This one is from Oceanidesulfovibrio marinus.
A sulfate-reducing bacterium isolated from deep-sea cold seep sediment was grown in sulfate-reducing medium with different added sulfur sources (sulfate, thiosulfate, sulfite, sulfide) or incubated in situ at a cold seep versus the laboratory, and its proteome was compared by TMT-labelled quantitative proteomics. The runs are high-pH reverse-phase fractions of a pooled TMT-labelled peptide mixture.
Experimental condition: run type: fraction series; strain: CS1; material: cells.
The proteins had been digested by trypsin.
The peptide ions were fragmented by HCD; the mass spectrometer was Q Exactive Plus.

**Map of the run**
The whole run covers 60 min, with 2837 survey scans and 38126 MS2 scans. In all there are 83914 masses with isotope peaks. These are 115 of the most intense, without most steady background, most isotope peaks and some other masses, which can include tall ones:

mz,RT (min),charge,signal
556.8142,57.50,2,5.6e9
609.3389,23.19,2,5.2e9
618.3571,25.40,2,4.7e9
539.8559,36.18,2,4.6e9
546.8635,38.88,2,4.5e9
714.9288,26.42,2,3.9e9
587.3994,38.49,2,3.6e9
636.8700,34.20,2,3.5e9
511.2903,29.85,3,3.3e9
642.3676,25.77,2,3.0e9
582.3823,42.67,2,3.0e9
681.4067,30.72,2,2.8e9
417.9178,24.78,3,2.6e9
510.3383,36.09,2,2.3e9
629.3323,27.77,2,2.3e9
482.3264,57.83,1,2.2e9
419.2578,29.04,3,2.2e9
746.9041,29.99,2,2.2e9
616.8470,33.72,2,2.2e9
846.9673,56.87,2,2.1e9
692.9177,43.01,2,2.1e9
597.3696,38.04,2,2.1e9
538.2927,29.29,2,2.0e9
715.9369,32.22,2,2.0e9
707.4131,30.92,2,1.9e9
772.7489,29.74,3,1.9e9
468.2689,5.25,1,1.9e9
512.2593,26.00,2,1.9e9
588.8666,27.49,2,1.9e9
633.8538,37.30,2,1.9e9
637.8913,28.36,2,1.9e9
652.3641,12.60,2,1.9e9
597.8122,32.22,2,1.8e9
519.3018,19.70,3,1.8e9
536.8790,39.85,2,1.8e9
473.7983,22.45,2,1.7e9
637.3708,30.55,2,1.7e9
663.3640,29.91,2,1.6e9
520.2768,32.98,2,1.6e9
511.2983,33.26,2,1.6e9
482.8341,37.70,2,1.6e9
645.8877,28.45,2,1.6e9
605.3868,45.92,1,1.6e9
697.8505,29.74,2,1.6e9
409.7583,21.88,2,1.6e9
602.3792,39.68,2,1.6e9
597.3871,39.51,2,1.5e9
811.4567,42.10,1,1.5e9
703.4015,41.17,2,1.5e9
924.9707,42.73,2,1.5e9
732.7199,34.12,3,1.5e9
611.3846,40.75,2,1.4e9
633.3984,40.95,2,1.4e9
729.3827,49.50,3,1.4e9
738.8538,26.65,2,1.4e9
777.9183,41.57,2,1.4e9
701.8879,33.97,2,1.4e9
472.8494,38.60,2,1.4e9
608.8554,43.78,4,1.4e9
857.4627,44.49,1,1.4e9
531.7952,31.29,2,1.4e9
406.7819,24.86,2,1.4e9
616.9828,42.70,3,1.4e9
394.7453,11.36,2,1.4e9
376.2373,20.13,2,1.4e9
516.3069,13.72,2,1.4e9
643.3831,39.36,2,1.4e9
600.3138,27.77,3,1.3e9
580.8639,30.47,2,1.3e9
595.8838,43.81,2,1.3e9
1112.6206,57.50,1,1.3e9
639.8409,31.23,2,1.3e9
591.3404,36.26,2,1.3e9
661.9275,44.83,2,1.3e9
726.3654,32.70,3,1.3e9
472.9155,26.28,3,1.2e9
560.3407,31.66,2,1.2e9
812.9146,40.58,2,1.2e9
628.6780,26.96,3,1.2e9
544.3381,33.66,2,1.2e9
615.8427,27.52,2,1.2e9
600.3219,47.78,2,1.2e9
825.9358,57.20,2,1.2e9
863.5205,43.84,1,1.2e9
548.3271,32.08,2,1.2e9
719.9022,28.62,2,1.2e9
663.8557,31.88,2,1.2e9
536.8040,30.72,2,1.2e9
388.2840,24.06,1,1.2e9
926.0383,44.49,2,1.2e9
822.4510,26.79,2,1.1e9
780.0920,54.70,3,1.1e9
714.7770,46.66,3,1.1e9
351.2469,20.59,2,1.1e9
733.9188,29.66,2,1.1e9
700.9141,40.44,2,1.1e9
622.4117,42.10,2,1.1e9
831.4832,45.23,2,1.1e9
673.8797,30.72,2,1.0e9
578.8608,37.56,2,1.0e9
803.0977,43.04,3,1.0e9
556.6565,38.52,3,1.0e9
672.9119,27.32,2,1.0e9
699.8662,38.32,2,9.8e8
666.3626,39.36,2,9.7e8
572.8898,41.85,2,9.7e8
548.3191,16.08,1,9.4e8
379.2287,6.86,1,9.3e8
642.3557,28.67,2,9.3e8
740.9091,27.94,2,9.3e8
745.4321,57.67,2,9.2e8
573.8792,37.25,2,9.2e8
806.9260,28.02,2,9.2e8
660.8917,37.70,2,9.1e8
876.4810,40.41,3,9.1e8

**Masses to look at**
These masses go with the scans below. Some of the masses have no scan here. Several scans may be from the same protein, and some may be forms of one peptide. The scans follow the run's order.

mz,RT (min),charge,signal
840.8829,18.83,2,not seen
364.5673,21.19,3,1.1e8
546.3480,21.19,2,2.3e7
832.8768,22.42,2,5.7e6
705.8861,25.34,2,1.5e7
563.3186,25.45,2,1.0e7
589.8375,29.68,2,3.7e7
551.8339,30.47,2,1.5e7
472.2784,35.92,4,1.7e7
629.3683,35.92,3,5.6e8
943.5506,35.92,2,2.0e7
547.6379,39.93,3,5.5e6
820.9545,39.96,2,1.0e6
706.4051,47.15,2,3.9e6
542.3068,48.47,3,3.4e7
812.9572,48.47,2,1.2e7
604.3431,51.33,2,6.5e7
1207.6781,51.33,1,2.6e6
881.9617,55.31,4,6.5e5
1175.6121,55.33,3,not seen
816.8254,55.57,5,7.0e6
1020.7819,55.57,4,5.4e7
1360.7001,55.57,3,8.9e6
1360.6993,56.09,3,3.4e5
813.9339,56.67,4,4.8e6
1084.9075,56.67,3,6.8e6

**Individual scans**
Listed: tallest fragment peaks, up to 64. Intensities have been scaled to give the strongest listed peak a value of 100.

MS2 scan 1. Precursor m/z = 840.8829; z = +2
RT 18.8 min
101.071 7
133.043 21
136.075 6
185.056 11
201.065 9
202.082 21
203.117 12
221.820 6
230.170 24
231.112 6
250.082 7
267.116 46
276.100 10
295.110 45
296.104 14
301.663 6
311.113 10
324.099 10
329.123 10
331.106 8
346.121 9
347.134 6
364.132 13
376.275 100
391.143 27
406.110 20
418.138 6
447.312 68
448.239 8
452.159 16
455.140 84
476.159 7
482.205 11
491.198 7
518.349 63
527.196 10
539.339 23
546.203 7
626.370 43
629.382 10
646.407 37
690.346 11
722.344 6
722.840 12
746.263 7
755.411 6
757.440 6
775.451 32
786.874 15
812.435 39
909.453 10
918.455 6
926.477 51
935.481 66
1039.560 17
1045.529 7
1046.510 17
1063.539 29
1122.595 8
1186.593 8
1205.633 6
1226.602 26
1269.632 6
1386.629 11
Assigned peaks:
y1 376.275
y2 447.312
y3 518.349
y4 646.407
y5 775.451
y6 935.481
y7 1063.539
y8 1226.602
y9 1386.629
b2 295.110
b3 455.140
b5 746.263
y4-NH3 629.382
y5-H2O 757.440
y6-NH3 918.455
y7-H2O 1045.529
y7-NH3 1046.510
b2-CH4SO 231.112
b3-CH4SO 391.143
a2 267.116
int. C(cam)Y-CO 296.104
int. C(cam)Y 324.099
int. QC(cam)E 418.138
int. C(cam)YQ 452.159
imm. Q 101.071
imm. C(cam) 133.043
imm. Y 136.075
intact tag 230.170
Proposed peptides:
#1 M(ox)FC(cam)YQC(cam)EQAAK(tmt) (fairly high, 90%)

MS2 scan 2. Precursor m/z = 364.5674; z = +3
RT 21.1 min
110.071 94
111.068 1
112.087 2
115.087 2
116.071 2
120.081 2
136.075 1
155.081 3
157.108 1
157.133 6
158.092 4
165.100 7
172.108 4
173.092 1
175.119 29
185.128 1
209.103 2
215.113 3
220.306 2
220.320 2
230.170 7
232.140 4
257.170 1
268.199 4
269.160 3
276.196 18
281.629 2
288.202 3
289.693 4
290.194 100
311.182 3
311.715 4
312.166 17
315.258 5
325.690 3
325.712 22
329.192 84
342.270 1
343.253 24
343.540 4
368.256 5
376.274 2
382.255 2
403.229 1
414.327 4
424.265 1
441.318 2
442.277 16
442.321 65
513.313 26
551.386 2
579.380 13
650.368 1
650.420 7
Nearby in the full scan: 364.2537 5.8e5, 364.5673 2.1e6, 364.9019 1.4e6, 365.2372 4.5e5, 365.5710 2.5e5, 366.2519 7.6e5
Assigned peaks:
y1 175.119
y2 232.140
y3 329.192
y3^2+ 165.100
y4 442.277
y5 513.313
y6 650.368
y6^2+ 325.690
b1 343.253
b2 442.321
b3 579.380
b3^2+ 290.194
b4 650.420
b4^2+ 325.712
b5^2+ 382.255
y1-H2O 157.108
y1-NH3 158.092
y2-NH3 215.113
y3-H2O 311.182
y3-NH3 312.166
y4-H2O 424.265
a1 315.258
a2 414.327
a3 551.386
int. PG 155.081
int. AI-CO 157.133
int. AI 185.128
int. HA 209.103
imm. H 110.071
imm. R-NH3 112.087
intact tag 230.170
Proposed peptides:
#1 (tmt)-IVHAIPGR (high, 99%)

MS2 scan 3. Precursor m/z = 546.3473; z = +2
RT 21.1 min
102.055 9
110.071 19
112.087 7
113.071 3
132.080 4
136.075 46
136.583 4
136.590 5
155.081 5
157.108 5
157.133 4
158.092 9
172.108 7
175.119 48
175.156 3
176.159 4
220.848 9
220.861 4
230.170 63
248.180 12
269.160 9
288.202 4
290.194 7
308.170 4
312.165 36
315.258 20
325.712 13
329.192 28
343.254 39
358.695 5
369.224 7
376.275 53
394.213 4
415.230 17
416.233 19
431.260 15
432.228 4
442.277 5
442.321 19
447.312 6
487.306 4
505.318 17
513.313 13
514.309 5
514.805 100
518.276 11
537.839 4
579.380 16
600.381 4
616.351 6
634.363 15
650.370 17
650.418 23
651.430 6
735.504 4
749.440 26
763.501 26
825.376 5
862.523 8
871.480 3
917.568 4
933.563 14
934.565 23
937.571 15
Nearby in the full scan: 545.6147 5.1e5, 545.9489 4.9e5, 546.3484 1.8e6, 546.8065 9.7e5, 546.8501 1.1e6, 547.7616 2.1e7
Same neutral mass as scan 2, at another charge and at about the same time. Recurring here: scan 2's b3, b4, b4^2+, y1, y3, y4, y5 and y6.
Assigned peaks:
y1 175.119
y3 329.192
y4 442.277
y5 513.313
y6 650.370
y7 749.440
b1 343.254
b2 442.321
b3 579.380
b4 650.418
b4^2+ 325.712
b5 763.501
b7 917.568
y1-H2O 157.108
y1-NH3 158.092
y3-NH3 312.165
a1 315.258
a5 735.504
int. VHA 308.170
imm. H 110.071
imm. R-NH3 112.087
intact tag 230.170
Proposed peptides:
#1 (tmt)-IVHAIPGR (high, 99%)

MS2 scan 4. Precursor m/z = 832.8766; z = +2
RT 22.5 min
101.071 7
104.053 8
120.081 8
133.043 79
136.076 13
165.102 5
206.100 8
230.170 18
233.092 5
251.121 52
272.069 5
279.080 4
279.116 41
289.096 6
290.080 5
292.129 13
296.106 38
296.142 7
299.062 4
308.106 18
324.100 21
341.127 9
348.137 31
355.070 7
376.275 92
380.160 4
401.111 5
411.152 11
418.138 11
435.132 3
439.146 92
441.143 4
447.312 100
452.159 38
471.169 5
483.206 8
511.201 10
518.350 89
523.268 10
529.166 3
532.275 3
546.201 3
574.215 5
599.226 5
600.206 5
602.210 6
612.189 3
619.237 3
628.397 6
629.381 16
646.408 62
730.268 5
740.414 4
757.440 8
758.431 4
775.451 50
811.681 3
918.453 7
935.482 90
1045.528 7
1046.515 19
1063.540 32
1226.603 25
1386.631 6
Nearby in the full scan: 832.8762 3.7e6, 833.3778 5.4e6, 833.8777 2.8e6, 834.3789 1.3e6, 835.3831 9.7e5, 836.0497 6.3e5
Relative to scan 1, the neutral mass is about 16.01 Da lighter. Shared peaks include scan 1's y2, y3, y4, y5, y6, y7, y8 and y9.
Assigned peaks:
y1 376.275
y2 447.312
y3 518.350
y4 646.408
y5 775.451
y6 935.482
y7 1063.540
y7^2+ 532.275
y8 1226.603
y9 1386.631
b2 279.116
b3 439.146
b4 602.210
b5 730.268
y4-H2O 628.397
y4-NH3 629.381
y5-H2O 757.440
y5-NH3 758.431
y6-NH3 918.453
y7-H2O 1045.528
y7-NH3 1046.515
y7-H2O^2+ 523.268
a2 251.121
a3 411.152
a4 574.215
int. C(cam)E-H2O 272.069
int. QC(cam) 289.096
int. C(cam)E 290.080
int. YQ 292.129
int. C(cam)Y-CO 296.106
int. FC(cam) 308.106
int. C(cam)Y 324.100
int. QC(cam)E 418.138
int. C(cam)YQ 452.159
int. FC(cam)Y 471.169
int. QC(cam)EQ 546.201
int. FC(cam)YQ 599.226
int. C(cam)YQC(cam) 612.189
imm. Q 101.071
imm. M 104.053
imm. F 120.081
imm. C(cam) 133.043
imm. Y 136.076
intact tag 230.170
Proposed peptides:
#1 MFC(cam)YQC(cam)EQAAK(tmt) (high, 99%)

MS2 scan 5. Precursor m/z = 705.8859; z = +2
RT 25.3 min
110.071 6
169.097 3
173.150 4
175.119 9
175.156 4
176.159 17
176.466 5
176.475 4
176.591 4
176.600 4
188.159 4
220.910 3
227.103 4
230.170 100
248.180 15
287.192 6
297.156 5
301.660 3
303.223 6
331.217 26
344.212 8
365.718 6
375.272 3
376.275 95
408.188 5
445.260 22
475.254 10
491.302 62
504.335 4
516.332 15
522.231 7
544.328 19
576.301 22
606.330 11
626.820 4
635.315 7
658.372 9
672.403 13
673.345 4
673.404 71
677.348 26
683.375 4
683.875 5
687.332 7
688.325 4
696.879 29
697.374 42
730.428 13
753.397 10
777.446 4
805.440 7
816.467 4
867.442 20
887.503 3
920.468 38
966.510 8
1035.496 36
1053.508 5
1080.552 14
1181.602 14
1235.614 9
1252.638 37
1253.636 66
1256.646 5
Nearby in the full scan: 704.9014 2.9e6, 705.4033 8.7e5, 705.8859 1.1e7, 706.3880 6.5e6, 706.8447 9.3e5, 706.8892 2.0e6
Assigned peaks:
y1 376.275
y2 491.302
y3 606.330
y4 753.397
y5 867.442
y6 966.510
y7 1080.552
b1 331.217
b2 445.260
b3 544.328
b4 658.372
b5 805.440
b6 920.468
b7 1035.496
a1 303.223
a3 516.332
a5 777.446
prec-H2O^2+ 696.879
prec-NH3^2+ 697.374
intact tag 230.170
Proposed peptides:
#1 (tmt)-TNVNFDDK(tmt) (high, 99%)

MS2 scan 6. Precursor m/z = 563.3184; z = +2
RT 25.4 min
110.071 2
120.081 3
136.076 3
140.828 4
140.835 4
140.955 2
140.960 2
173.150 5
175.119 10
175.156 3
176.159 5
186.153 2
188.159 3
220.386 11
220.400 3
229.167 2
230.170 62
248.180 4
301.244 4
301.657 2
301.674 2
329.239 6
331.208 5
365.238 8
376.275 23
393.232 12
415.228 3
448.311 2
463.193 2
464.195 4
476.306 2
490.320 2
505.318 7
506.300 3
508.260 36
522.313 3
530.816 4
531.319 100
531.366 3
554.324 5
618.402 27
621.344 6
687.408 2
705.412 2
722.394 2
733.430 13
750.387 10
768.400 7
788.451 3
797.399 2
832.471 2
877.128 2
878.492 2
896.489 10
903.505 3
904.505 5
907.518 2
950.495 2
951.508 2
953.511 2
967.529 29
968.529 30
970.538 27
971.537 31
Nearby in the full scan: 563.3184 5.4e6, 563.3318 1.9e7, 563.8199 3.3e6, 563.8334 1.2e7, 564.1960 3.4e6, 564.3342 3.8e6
Assigned peaks:
y1 175.119
y7 797.399
b1 329.239
b2 476.306
b5 705.412
b7 951.508
b5-H2O 687.408
b6-CH4SO 788.451
a1 301.244
a2 448.311
prec-CH4SO^2+ 531.319
imm. F 120.081
intact tag 230.170
Proposed peptides:
#1 (tmt)-VFAGTM(ox)VR (low, 40%)
#2 none of these (low, 60%)

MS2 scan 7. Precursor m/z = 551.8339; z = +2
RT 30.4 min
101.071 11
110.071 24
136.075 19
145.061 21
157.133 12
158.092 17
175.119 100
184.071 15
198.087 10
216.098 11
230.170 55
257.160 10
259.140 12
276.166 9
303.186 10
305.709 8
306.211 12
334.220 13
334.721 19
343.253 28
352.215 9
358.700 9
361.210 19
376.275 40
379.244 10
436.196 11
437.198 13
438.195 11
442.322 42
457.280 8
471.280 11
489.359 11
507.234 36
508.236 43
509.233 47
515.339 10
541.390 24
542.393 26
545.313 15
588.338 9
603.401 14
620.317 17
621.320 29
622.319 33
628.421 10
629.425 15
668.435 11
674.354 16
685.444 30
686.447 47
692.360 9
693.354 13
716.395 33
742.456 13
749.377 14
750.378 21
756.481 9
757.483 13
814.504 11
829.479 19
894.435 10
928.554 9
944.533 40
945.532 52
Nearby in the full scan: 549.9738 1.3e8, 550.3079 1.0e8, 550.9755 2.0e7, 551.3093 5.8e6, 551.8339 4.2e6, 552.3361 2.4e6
Assigned peaks:
y1 175.119
y6 742.456
b1 361.210
b3 588.338
b4 716.395
b5 829.479
b6 928.554
y1-NH3 158.092
y2-NH3 257.160
imm. Q 101.071
intact tag 230.170
Proposed peptides:
#1 (tmt)-MINQIVR (fairly high, 95%)

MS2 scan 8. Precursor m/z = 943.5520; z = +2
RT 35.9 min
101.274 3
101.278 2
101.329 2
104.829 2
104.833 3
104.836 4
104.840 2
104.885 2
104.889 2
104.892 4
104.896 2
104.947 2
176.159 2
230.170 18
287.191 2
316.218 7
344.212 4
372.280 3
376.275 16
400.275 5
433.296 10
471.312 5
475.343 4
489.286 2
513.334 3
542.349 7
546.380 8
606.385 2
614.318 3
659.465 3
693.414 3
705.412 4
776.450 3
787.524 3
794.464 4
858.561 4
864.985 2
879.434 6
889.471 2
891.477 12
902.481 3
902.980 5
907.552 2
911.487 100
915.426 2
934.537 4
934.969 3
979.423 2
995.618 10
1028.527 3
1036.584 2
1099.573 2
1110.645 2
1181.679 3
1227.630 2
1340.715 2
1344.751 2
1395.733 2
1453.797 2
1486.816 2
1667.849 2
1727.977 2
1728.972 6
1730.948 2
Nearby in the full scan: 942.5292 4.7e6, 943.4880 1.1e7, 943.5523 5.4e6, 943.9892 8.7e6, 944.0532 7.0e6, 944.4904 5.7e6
Assigned peaks:
y1 376.275
y2 433.296
y3 546.380
y4 659.465
y5 787.524
y6 858.561
y7 995.618
y8 1110.645
y9 1181.679
y10 1344.751
y12 1486.816
b1 287.191
b2 400.275
b3 471.312
b4 542.349
b5 705.412
b6 776.450
b7 891.477
b8 1028.527
b9 1099.573
b10 1227.630
b10^2+ 614.318
b11 1340.715
b12 1453.797
a2 372.280
prec-H2O^2+ 934.537
intact tag 230.170
Proposed peptides:
#1 (tmt)-GIAAYADHAQILGK(tmt) (high, 99%)
Looks chimeric with: (tmt)-NM(ox)TEEEITSMVK(tmt)/2 at m/z 943.49, with y2 475.343, y3 606.385, y4 693.414, y5 794.464, y6 907.552, b6 979.423, y7 1036.584

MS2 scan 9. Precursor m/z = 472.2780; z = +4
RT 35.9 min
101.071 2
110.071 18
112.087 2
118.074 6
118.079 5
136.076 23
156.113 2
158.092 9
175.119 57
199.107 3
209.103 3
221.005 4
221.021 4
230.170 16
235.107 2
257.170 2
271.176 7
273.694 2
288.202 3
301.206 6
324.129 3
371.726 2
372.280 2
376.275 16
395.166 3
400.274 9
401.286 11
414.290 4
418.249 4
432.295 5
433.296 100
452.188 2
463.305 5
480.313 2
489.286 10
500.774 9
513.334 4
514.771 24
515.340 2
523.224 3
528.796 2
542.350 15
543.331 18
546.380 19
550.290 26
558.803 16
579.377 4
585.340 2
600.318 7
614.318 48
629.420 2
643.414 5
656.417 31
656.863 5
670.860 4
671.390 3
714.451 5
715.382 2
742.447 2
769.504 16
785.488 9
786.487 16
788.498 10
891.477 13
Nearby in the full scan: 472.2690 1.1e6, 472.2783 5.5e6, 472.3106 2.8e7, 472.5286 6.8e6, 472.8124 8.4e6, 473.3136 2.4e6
The same neutral mass as scan 8, at another charge and at about the same time. Recurring here: that scan's b2, b4, b7, b10^2+, y1, y2 and y3.
Assigned peaks:
y1 376.275
y2 433.296
y3 546.380
y3^2+ 273.694
b2 400.274
b4 542.350
b7 891.477
b8^2+ 514.771
b9^2+ 550.290
b10^2+ 614.318
b11^2+ 670.860
a2 372.280
int. HA 209.103
int. AY 235.107
int. ADH 324.129
int. ADHA 395.166
int. DHAQ 452.188
imm. Q 101.071
imm. H 110.071
imm. Y 136.076
intact tag 230.170
Proposed peptides:
#1 (tmt)-GIAAYADHAQILGK(tmt) (high, 99%)

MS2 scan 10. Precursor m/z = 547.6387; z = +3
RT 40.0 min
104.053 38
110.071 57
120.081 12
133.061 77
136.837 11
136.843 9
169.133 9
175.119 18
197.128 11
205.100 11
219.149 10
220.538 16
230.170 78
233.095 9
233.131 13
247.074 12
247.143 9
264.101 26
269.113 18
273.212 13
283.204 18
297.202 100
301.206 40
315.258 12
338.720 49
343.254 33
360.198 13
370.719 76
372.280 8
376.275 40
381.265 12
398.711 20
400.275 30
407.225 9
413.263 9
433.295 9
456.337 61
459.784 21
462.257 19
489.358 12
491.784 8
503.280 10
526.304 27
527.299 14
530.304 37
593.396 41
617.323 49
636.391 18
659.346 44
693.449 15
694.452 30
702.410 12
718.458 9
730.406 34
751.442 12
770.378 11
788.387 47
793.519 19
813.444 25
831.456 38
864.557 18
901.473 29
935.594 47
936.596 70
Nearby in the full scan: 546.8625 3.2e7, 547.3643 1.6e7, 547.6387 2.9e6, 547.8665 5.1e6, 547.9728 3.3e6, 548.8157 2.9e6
Assigned peaks:
y1 175.119
y3 360.198
y5 530.304
y6 659.346
y7 788.387
y8 901.473
b1 343.254
b2 456.337
b3 593.396
b3^2+ 297.202
b4^2+ 370.719
b6^2+ 491.784
y7-H2O 770.378
a1 315.258
prec-CH4SO^3+ 526.304
imm. M 104.053
imm. H 110.071
intact tag 230.170
Proposed peptides:
#1 (tmt)-ILHM(ox)IEEGLANR (high, 99%)

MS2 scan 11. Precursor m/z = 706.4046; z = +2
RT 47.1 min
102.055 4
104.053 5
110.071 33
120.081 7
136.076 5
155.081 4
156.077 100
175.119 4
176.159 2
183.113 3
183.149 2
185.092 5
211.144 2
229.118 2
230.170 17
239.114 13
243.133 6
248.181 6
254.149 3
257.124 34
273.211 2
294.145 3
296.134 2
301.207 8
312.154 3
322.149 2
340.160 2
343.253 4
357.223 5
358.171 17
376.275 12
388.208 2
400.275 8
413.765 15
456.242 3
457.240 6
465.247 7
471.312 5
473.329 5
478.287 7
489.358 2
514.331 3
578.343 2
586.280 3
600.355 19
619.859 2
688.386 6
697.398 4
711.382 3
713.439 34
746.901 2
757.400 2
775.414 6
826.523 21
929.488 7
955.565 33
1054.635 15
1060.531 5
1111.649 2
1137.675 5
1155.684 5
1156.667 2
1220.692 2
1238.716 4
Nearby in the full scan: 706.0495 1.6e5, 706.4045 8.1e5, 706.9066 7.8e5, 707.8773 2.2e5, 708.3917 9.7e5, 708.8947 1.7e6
Assigned peaks:
y1 156.077
y2 257.124
y3 358.171
y4 457.240
y5 586.280
b1 301.207
b2 400.275
b3 471.312
b4 600.355
b5 713.439
b6 826.523
b7 955.565
b8 1054.635
b9 1155.684
y2-H2O 239.114
y3-H2O 340.160
b9-H2O 1137.675
b10-H2O 1238.716
a1 273.211
prec-H2O^2+ 697.398
int. EV 229.118
int. EI 243.133
imm. E 102.055
imm. H 110.071
intact tag 230.170
Proposed peptides:
#1 (tmt)-AVAEILEVTTH (high, 99%)

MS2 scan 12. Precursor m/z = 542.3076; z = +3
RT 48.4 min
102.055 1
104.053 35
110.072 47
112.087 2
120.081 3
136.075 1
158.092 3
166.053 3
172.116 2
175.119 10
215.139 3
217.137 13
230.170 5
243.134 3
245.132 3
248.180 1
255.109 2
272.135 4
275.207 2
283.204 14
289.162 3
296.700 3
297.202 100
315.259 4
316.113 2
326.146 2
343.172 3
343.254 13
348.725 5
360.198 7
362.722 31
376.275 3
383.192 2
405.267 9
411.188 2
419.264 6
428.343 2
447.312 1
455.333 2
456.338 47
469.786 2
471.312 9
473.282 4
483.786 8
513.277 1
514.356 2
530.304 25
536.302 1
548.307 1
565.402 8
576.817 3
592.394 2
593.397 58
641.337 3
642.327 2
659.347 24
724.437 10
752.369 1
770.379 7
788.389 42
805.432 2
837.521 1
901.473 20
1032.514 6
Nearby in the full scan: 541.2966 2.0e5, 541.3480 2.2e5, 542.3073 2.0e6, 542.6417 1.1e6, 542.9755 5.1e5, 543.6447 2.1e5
Against scan 10, this peptide measures about 15.99 Da lighter. The peaks in common include that scan's b3, b3^2+, y1, y3, y5, y6, y7 and y8. Shifted by that mass, divided by the ion's charge: scan 10's b4^2+ to 362.722, b6^2+ to 483.786.
Assigned peaks:
y1 175.119
y2 289.162
y3 360.198
y4 473.282
y5 530.304
y6 659.347
y7 788.389
y8 901.473
y9 1032.514
b1 343.254
b2 456.338
b3 593.397
b3^2+ 297.202
b4 724.437
b4^2+ 362.722
b5 837.521
b5^2+ 419.264
b6^2+ 483.786
b7^2+ 548.307
b8^2+ 576.817
y1-NH3 158.092
y2-NH3 272.135
y3-NH3 343.172
y5-NH3 513.277
y6-H2O 641.337
y7-H2O 770.379
a1 315.259
a2 428.343
a3 565.402
prec-H2O^3+ 536.302
int. IE-CO 215.139
int. MI-CO 217.137
int. IE 243.134
int. MI 245.132
int. EEG 316.113
imm. E 102.055
imm. M 104.053
imm. H 110.072
imm. R-NH3 112.087
intact tag 230.170
Proposed peptides:
#1 (tmt)-ILHMIEEGLANR (high, 99%)

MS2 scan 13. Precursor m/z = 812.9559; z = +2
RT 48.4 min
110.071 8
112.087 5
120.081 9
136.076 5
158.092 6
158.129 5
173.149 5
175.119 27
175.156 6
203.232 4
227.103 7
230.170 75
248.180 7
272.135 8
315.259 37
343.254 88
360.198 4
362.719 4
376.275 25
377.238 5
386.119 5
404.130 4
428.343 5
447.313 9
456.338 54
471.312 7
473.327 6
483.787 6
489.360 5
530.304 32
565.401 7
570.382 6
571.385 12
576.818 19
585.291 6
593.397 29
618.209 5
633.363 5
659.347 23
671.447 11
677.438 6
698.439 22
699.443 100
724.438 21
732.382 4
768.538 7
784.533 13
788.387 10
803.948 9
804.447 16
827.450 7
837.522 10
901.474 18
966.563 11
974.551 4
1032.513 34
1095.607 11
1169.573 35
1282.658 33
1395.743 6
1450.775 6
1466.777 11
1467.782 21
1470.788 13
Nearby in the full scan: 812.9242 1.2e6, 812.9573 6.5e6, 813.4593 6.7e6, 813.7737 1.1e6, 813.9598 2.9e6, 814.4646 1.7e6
Same neutral mass as scan 12, in a different charge state and at about the same time. The peaks in common include scan 12's b8^2+, y1, y3, y5, y6, y7, y8 and y9.
Assigned peaks:
y1 175.119
y3 360.198
y5 530.304
y6 659.347
y7 788.387
y8 901.474
y9 1032.513
y10 1169.573
y10^2+ 585.291
y11 1282.658
b1 343.254
b2 456.338
b3 593.397
b4 724.438
b5 837.522
b6 966.563
b6^2+ 483.787
b7 1095.607
b8^2+ 576.818
b9^2+ 633.363
y1-NH3 158.092
y2-NH3 272.135
a1 315.259
a2 428.343
a3 565.401
prec-H2O^2+ 803.948
prec-NH3^2+ 804.447
imm. H 110.071
imm. R-NH3 112.087
intact tag 230.170
Proposed peptides:
#1 (tmt)-ILHMIEEGLANR (high, 99%)

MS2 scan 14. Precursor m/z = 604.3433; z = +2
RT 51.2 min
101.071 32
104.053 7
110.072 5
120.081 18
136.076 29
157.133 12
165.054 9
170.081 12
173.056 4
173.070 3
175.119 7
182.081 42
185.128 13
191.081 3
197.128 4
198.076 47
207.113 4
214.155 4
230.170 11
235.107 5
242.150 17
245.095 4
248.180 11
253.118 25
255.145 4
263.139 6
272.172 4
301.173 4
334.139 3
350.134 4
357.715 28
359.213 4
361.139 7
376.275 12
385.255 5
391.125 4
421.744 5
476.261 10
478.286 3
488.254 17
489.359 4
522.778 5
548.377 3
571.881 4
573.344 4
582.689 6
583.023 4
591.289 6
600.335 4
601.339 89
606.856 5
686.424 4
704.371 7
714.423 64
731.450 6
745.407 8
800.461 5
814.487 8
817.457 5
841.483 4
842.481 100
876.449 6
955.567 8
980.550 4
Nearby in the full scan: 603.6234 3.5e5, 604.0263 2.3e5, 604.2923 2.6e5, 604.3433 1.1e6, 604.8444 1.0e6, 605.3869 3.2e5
Assigned peaks:
y1 182.081
y2 253.118
b1 359.213
b2 488.254
b3 601.339
b4 714.423
b5 842.481
b6 955.567
y2-H2O 235.107
a3 573.344
a4 686.424
a5 814.487
int. LA-CO 157.133
int. LA 185.128
int. LQ-CO 214.155
int. LQ 242.150
imm. Q 101.071
imm. Y 136.076
intact tag 230.170
Proposed peptides:
#1 (tmt)-EELLQLAY (high, 99%)

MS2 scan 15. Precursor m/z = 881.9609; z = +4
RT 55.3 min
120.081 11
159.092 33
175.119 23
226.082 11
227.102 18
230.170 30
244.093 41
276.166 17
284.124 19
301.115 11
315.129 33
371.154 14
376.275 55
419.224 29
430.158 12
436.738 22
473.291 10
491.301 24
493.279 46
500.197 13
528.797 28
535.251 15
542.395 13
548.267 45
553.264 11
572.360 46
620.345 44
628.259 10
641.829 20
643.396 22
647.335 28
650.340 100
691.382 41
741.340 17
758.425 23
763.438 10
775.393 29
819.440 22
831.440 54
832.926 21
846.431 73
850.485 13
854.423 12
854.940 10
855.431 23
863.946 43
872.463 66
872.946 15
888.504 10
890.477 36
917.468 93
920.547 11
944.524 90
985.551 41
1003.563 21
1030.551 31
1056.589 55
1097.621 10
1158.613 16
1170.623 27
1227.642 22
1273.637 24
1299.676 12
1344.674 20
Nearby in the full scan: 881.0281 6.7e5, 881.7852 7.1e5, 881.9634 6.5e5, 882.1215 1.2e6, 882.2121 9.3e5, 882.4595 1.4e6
Assigned peaks:
y1 376.275
y2 491.301
y3 620.345
y4 691.382
y5 819.440
y6 890.477
y7 1003.563
b6 831.440
b7 944.524
b9 1170.623
b10 1227.642
y2-H2O 473.291
y6-H2O^2+ 436.738
y7-H2O 985.551
y7-H2O^2+ 493.279
y15-NH3^2+ 863.946
int. PEG 284.124
int. PASD 371.154
int. PASDE 500.197
int. PEGPAT 553.264
imm. W 159.092
intact tag 230.170
Proposed peptides:
#1 (tmt)-TGNTLDLPEGPATWVPASDEAGLLAQAEDK(tmt) (fairly high, 90%)

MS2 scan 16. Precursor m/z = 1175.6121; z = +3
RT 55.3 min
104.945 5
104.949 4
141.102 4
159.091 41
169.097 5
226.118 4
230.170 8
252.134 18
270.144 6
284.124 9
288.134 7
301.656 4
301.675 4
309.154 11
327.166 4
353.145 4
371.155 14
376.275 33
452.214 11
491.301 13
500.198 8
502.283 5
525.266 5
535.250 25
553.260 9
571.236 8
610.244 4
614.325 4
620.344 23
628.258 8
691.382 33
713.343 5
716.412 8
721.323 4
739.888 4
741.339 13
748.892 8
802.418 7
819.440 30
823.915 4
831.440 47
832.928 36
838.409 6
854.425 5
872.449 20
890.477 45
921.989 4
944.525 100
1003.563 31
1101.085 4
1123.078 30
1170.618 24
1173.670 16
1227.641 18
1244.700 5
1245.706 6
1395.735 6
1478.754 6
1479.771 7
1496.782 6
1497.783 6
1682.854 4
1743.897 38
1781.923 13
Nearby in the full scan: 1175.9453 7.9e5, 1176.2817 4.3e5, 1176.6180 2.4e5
Same neutral mass as scan 15, at another charge and at about the same time. Recurring here: that scan's b10, y1, y2, y3, y4, y5, y6 and y7.
Assigned peaks:
y1 376.275
y2 491.301
y3 620.344
y4 691.382
y5 819.440
y6 890.477
y7 1003.563
y9 1173.670
y10 1244.700
y14^2+ 823.915
y15 1743.897
y15^2+ 872.449
y16^2+ 921.989
b3 502.283
b5 716.412
b6 831.440
b7 944.525
b9 1170.618
b10 1227.641
b12 1395.735
b13 1496.782
b14 1682.854
b15 1781.923
y3-H2O^2+ 301.675
y5-NH3 802.418
b13-H2O 1478.754
int. PA-CO 141.102
int. PA 169.097
int. GPA 226.118
int. PAT-H2O 252.134
int. PAT 270.144
int. PEG 284.124
int. TW 288.134
int. GPAT 327.166
int. PASD 371.155
int. PEGPA 452.214
int. PASDE 500.198
int. PEGPAT 553.260
int. PASDEA 571.236
imm. W 159.091
intact tag 230.170
y10 iso1 1245.706
b13 iso1 1497.783
Proposed peptides:
#1 (tmt)-TGNTLDLPEGPATWVPASDEAGLLAQAEDK(tmt) (high, 99%)

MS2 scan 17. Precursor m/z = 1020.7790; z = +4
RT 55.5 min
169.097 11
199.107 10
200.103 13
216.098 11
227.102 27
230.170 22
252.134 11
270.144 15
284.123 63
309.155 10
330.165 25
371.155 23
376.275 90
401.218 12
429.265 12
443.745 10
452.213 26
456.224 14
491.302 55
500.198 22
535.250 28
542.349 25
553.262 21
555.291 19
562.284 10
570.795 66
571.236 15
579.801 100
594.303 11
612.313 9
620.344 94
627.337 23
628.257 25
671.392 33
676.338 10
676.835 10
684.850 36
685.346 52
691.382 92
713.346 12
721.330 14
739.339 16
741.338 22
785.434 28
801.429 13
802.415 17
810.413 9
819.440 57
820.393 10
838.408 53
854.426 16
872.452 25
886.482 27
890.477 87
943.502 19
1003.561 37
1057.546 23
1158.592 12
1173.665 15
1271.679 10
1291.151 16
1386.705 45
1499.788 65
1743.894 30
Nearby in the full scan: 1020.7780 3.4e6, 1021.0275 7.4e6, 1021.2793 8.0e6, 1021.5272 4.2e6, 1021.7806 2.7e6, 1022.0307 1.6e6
Relative to scan 15, the neutral mass is about 555.27 Da heavier. Shared peaks include scan 15's y1, y2, y3, y4, y5, y6 and y7. Shifted by that mass: scan 15's b6 to 1386.705 (b11 here), b7 to 1499.788 (b12 here).
Assigned peaks:
y1 376.275
y2 491.302
y3 620.344
y4 691.382
y5 819.440
y6 890.477
y7 1003.561
y9 1173.665
y15 1743.894
y15^2+ 872.452
y23^2+ 1291.151
b2 429.265
b3 542.349
b4 671.392
b5 785.434
b6 886.482
b7 943.502
b8 1057.546
b9 1158.592
b10 1271.679
b11 1386.705
b12 1499.788
y5-H2O 801.429
y5-NH3 802.415
y5-H2O^2+ 401.218
int. PA 169.097
int. PE-CO 199.107
int. AQ 200.103
int. NT 216.098
int. PE 227.102
int. PAT-H2O 252.134
int. PAT 270.144
int. PEG 284.123
int. TLD 330.165
int. PASD 371.155
int. PEGPA 452.213
int. PATW 456.224
int. PASDE 500.198
int. PEGPAT 553.262
int. PATWV 555.291
int. PASDEA 571.236
intact tag 230.170
Proposed peptides:
#1 (tmt)-AQIENTGNTLDLPEGPATWVPASDEAGLLAQAEDK(tmt) (high, 99%)

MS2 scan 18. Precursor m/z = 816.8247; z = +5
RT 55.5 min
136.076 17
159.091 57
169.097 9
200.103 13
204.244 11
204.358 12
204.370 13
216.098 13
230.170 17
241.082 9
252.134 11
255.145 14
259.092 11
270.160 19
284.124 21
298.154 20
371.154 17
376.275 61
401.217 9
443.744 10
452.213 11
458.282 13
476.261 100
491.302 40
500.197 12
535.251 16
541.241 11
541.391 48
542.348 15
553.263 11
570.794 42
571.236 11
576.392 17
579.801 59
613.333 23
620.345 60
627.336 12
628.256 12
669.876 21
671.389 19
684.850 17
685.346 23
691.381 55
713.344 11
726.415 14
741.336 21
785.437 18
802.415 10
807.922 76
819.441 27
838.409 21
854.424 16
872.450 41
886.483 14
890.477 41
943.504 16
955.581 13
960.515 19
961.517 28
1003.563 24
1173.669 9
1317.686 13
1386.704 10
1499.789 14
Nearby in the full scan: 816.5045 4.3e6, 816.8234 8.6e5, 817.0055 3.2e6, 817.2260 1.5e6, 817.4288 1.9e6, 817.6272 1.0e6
The same neutral mass as scan 17, in a different charge state and at about the same time. Shared peaks include scan 17's y2, y3, y4, y5, y6, y7, y9 and y15^2+.
Assigned peaks:
y1 376.275
y2 491.302
y3 620.345
y4 691.381
y5 819.441
y6 890.477
y7 1003.563
y9 1173.669
y15^2+ 872.450
b3 542.348
b4 671.389
b5 785.437
b6 886.483
b7 943.504
b11 1386.704
b12 1499.789
y5-NH3 802.415
y5-H2O^2+ 401.217
int. PEG 284.124
int. PASD 371.154
int. PEGPA 452.213
int. PASDE 500.197
int. PEGPAT 553.263
int. PASDEA 571.236
imm. W 159.091
intact tag 230.170
Proposed peptides:
#1 (tmt)-AQIENTGNTLDLPEGPATWVPASDEAGLLAQAEDK(tmt) (fairly high, 90%)

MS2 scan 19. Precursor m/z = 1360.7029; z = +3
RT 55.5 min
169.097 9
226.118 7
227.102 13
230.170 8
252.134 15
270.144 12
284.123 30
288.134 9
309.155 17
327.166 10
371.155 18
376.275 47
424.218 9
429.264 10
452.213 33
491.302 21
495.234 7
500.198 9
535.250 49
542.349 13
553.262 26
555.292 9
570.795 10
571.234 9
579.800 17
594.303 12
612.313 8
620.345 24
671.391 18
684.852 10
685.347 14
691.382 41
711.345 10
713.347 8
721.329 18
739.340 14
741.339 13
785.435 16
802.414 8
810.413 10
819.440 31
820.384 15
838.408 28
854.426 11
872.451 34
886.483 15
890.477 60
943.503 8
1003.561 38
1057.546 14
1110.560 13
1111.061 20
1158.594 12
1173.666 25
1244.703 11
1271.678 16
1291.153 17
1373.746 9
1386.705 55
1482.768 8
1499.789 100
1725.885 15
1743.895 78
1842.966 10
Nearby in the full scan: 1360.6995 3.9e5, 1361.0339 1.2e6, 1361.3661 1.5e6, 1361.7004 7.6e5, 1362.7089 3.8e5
Same neutral mass as scan 17, at another charge and at about the same time. Shared peaks include scan 17's y4, y5, y6, y7, y9, y15, y15^2+ and y23^2+.
Assigned peaks:
y1 376.275
y2 491.302
y3 620.345
y4 691.382
y5 819.440
y6 890.477
y7 1003.561
y9 1173.666
y10 1244.703
y11 1373.746
y15 1743.895
y15^2+ 872.451
y16 1842.966
y23^2+ 1291.153
b2 429.264
b3 542.349
b4 671.391
b5 785.435
b6 886.483
b7 943.503
b8 1057.546
b9 1158.594
b10 1271.678
b11 1386.705
b12 1499.789
b14 1725.885
y5-NH3 802.414
b12-NH3 1482.768
int. PA 169.097
int. GPA 226.118
int. PE 227.102
int. PAT-H2O 252.134
int. PAT 270.144
int. PEG 284.123
int. TW 288.134
int. GPAT 327.166
int. PASD 371.155
int. PEGPA 452.213
int. PASDE 500.198
int. PEGPAT 553.262
int. PATWV 555.292
int. PASDEA 571.234
intact tag 230.170
Proposed peptides:
#1 (tmt)-AQIENTGNTLDLPEGPATWVPASDEAGLLAQAEDK(tmt) (high, 99%)

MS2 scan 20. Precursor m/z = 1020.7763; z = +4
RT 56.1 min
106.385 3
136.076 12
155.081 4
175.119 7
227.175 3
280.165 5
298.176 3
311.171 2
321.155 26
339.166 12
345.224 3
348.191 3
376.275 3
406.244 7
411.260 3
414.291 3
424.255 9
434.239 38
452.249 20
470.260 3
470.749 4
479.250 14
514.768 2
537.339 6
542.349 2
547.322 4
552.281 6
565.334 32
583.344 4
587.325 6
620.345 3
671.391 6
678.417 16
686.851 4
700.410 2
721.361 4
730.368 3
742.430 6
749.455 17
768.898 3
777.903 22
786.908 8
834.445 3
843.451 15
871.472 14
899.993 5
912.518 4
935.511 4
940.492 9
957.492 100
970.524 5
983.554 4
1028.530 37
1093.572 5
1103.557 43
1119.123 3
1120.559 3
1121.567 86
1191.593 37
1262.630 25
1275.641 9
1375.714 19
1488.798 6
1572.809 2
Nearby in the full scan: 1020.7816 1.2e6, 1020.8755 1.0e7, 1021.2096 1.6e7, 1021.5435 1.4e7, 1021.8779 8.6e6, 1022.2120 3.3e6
Same neutral mass as scan 19, in a different charge state. The peaks in common include that scan's b3, b4, y1 and y3.
Assigned peaks:
y1 376.275
y3 620.345
b3 542.349
b4 671.391
Proposed peptides:
#1 (tmt)-AQIENTGNTLDLPEGPATWVPASDEAGLLAQAEDK(tmt) (low, 60%)
#2 none of these (low, 40%)
Looks chimeric with: (tmt)-AIQEAESYPGPSLIIAYAPC(cam)INQGIR/3 at m/z 1020.87, with y1 175.119, y3 345.224, b2 414.291, y5 587.325, y6 700.410, b5 742.430, b6 871.472, y8 957.492, y9 1028.530, b8 1121.567, y10 1191.593, y11 1262.630, b10 1275.641, y12 1375.714, y13 1488.798, b13 1572.809

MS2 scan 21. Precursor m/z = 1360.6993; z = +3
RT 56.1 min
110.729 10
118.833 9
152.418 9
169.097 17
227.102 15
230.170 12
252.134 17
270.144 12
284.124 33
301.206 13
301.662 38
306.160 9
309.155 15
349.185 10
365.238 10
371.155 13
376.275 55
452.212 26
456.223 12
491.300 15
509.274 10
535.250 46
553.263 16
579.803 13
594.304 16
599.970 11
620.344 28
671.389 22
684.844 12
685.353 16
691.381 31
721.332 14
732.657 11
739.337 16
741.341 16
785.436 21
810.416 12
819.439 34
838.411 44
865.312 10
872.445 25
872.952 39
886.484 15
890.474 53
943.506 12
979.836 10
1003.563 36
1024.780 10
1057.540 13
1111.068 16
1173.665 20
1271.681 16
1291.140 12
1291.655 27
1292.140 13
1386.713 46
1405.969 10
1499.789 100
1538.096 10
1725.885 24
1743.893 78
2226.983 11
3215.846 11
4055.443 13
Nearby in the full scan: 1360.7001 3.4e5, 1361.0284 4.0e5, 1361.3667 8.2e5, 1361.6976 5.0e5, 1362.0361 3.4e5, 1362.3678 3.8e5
Same precursor as scan 19. Recurring here: scan 19's y4, y5, y6, y7, y9, y15, y15^2+ and y23^2+.
Assigned peaks:
y1 376.275
y2 491.300
y3 620.344
y4 691.381
y5 819.439
y6 890.474
y7 1003.563
y9 1173.665
y15 1743.893
y15^2+ 872.445
y23^2+ 1291.140
b1 301.206
b4 671.389
b5 785.436
b6 886.484
b7 943.506
b8 1057.540
b10 1271.681
b11 1386.713
b12 1499.789
b14 1725.885
int. PA 169.097
int. PE 227.102
int. PAT-H2O 252.134
int. PAT 270.144
int. PEG 284.124
int. PASD 371.155
int. PEGPA 452.212
int. PATW 456.223
int. PEGPAT 553.263
intact tag 230.170
y15^2+ iso1 872.952
Proposed peptides:
#1 (tmt)-AQIENTGNTLDLPEGPATWVPASDEAGLLAQAEDK(tmt) (high, 99%)

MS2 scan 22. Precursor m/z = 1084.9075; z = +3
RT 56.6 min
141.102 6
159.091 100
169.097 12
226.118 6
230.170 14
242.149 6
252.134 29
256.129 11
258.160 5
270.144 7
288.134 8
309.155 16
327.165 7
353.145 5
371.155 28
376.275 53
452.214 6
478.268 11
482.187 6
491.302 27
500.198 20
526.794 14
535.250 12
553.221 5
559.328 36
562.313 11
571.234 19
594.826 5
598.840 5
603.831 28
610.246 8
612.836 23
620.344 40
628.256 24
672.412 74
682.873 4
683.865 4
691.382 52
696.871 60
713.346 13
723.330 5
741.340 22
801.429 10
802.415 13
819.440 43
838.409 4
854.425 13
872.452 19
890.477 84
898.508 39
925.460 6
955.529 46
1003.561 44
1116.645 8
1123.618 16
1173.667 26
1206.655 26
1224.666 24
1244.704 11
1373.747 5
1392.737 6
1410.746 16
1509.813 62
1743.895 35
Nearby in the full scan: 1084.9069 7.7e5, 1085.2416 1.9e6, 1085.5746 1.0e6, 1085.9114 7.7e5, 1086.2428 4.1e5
Relative to scan 16, this peptide measures about 272.11 Da lighter. Recurring here: that scan's y4, y5, y6, y7, y9, y10, y15 and y15^2+. Shifted by that mass: that scan's b6 to 559.328 (b3 here), b7 to 672.412 (b4 here), b9 to 898.508 (b6 here), b10 to 955.529 (b7 here), b12 to 1123.618 (b9 here).
Assigned peaks:
y1 376.275
y2 491.302
y3 620.344
y4 691.382
y5 819.440
y6 890.477
y7 1003.561
y8 1116.645
y9 1173.667
y10 1244.704
y11 1373.747
y15 1743.895
y15^2+ 872.452
b3 559.328
b4 672.412
b6 898.508
b7 955.529
b9 1123.618
b10 1224.666
b11 1410.746
b12 1509.813
y5-H2O 801.429
y5-NH3 802.415
b10-H2O 1206.655
b11-H2O 1392.737
int. PA-CO 141.102
int. PA 169.097
int. GPA 226.118
int. AGL 242.149
int. PAT-H2O 252.134
int. PAS 256.129
int. PAT 270.144
int. TW 288.134
int. GPAT 327.165
int. PASD 371.155
int. PEGPA 452.214
int. PASDE 500.198
int. PASDEA 571.234
imm. W 159.091
intact tag 230.170
Proposed peptides:
#1 (tmt)-TLDLPEGPATWVPASDEAGLLAQAEDK(tmt) (high, 99%)

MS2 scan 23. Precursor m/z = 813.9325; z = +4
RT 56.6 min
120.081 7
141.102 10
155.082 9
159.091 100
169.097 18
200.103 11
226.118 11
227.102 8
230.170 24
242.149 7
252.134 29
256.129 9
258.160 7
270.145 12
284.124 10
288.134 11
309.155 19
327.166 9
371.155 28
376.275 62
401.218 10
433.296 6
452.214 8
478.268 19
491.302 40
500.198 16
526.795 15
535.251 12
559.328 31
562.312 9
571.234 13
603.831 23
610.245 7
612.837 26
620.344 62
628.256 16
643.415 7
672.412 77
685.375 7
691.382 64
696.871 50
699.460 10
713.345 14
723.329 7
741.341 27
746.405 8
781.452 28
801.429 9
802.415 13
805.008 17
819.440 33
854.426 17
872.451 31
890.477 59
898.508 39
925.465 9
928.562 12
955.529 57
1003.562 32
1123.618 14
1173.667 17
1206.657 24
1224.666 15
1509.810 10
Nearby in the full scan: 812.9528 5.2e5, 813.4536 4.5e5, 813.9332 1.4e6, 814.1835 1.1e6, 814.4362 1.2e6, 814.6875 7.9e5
Same neutral mass as scan 22, in a different charge state and at about the same time. Shared peaks include that scan's y2, y3, y4, y5, y6, y7, y9 and y15^2+.
Assigned peaks:
y1 376.275
y2 491.302
y3 620.344
y4 691.382
y5 819.440
y6 890.477
y7 1003.562
y9 1173.667
y15^2+ 872.451
b3 559.328
b4 672.412
b6 898.508
b7 955.529
b9 1123.618
b10 1224.666
b12 1509.810
y5-H2O 801.429
y5-NH3 802.415
y5-H2O^2+ 401.218
b10-H2O 1206.657
int. PA-CO 141.102
int. GP 155.082
int. PA 169.097
int. AQ 200.103
int. GPA 226.118
int. PE 227.102
int. AGL 242.149
int. PAT-H2O 252.134
int. PAS 256.129
int. PAT 270.145
int. PEG 284.124
int. TW 288.134
int. GPAT 327.166
int. PASD 371.155
int. PEGPA 452.214
int. PASDE 500.198
int. PASDEA 571.234
imm. W 159.091
intact tag 230.170
Proposed peptides:
#1 (tmt)-TLDLPEGPATWVPASDEAGLLAQAEDK(tmt) (high, 99%)

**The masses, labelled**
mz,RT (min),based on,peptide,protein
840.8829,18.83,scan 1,M(ox)FC(cam)YQC(cam)EQAAK(tmt),priS
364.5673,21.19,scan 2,(tmt)-IVHAIPGR,P-type Zn(2+) transporter (A0ABX6NEG3)
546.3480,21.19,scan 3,(tmt)-IVHAIPGR,P-type Zn(2+) transporter (A0ABX6NEG3)
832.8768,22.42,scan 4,MFC(cam)YQC(cam)EQAAK(tmt),priS
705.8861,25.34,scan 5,(tmt)-TNVNFDDK(tmt),priS
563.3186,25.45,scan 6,(tmt)-VFAGTM(ox)VR (only a guess),"P-type Zn(2+) transporter (A0ABX6NEG3), if the peptide is right"
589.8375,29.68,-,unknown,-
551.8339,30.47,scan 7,(tmt)-MINQIVR,priS
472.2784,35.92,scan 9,(tmt)-GIAAYADHAQILGK(tmt),priS
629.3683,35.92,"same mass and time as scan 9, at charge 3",(tmt)-GIAAYADHAQILGK(tmt),priS
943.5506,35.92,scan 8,(tmt)-GIAAYADHAQILGK(tmt),priS
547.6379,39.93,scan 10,(tmt)-ILHM(ox)IEEGLANR,P-type Zn(2+) transporter (A0ABX6NEG3)
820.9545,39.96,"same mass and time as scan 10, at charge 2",(tmt)-ILHM(ox)IEEGLANR,P-type Zn(2+) transporter (A0ABX6NEG3)
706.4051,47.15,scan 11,(tmt)-AVAEILEVTTH,P-type Zn(2+) transporter (A0ABX6NEG3)
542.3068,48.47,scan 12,(tmt)-ILHMIEEGLANR,P-type Zn(2+) transporter (A0ABX6NEG3)
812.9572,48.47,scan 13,(tmt)-ILHMIEEGLANR,P-type Zn(2+) transporter (A0ABX6NEG3)
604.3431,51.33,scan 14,(tmt)-EELLQLAY,P-type Zn(2+) transporter (A0ABX6NEG3)
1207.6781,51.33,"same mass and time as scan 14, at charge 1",(tmt)-EELLQLAY,P-type Zn(2+) transporter (A0ABX6NEG3)
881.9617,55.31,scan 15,(tmt)-TGNTLDLPEGPATWVPASDEAGLLAQAEDK(tmt),priS
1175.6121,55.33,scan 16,(tmt)-TGNTLDLPEGPATWVPASDEAGLLAQAEDK(tmt),priS
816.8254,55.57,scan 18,(tmt)-AQIENTGNTLDLPEGPATWVPASDEAGLLAQAEDK(tmt),priS
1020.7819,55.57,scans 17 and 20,(tmt)-AQIENTGNTLDLPEGPATWVPASDEAGLLAQAEDK(tmt),priS
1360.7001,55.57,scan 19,(tmt)-AQIENTGNTLDLPEGPATWVPASDEAGLLAQAEDK(tmt),priS
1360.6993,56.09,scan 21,(tmt)-AQIENTGNTLDLPEGPATWVPASDEAGLLAQAEDK(tmt),priS
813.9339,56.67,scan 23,(tmt)-TLDLPEGPATWVPASDEAGLLAQAEDK(tmt),priS
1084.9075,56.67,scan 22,(tmt)-TLDLPEGPATWVPASDEAGLLAQAEDK(tmt),priS

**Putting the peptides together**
- Scans 1, 4, 5, 7, 8, 9, 15, 16, 17, 18, 19, 21, 22 and 23: 7 peptides of Hydroxylamine reductase (priS, A0ABX6NGL5). These scans cover residues 1-11, 71-78, 83-89, 96-130 and 155-168 of its 551 residues. Scan 20 may belong here too.
- Scans 2, 3, 10, 11, 12, 13 and 14: 4 peptides of P-type Zn(2+) transporter (E8L03_08685, A0ABX6NEG3). These scans cover residues 11-18, 219-229, 321-332 and 444-451 of its 730 residues. Scan 6 may belong here too.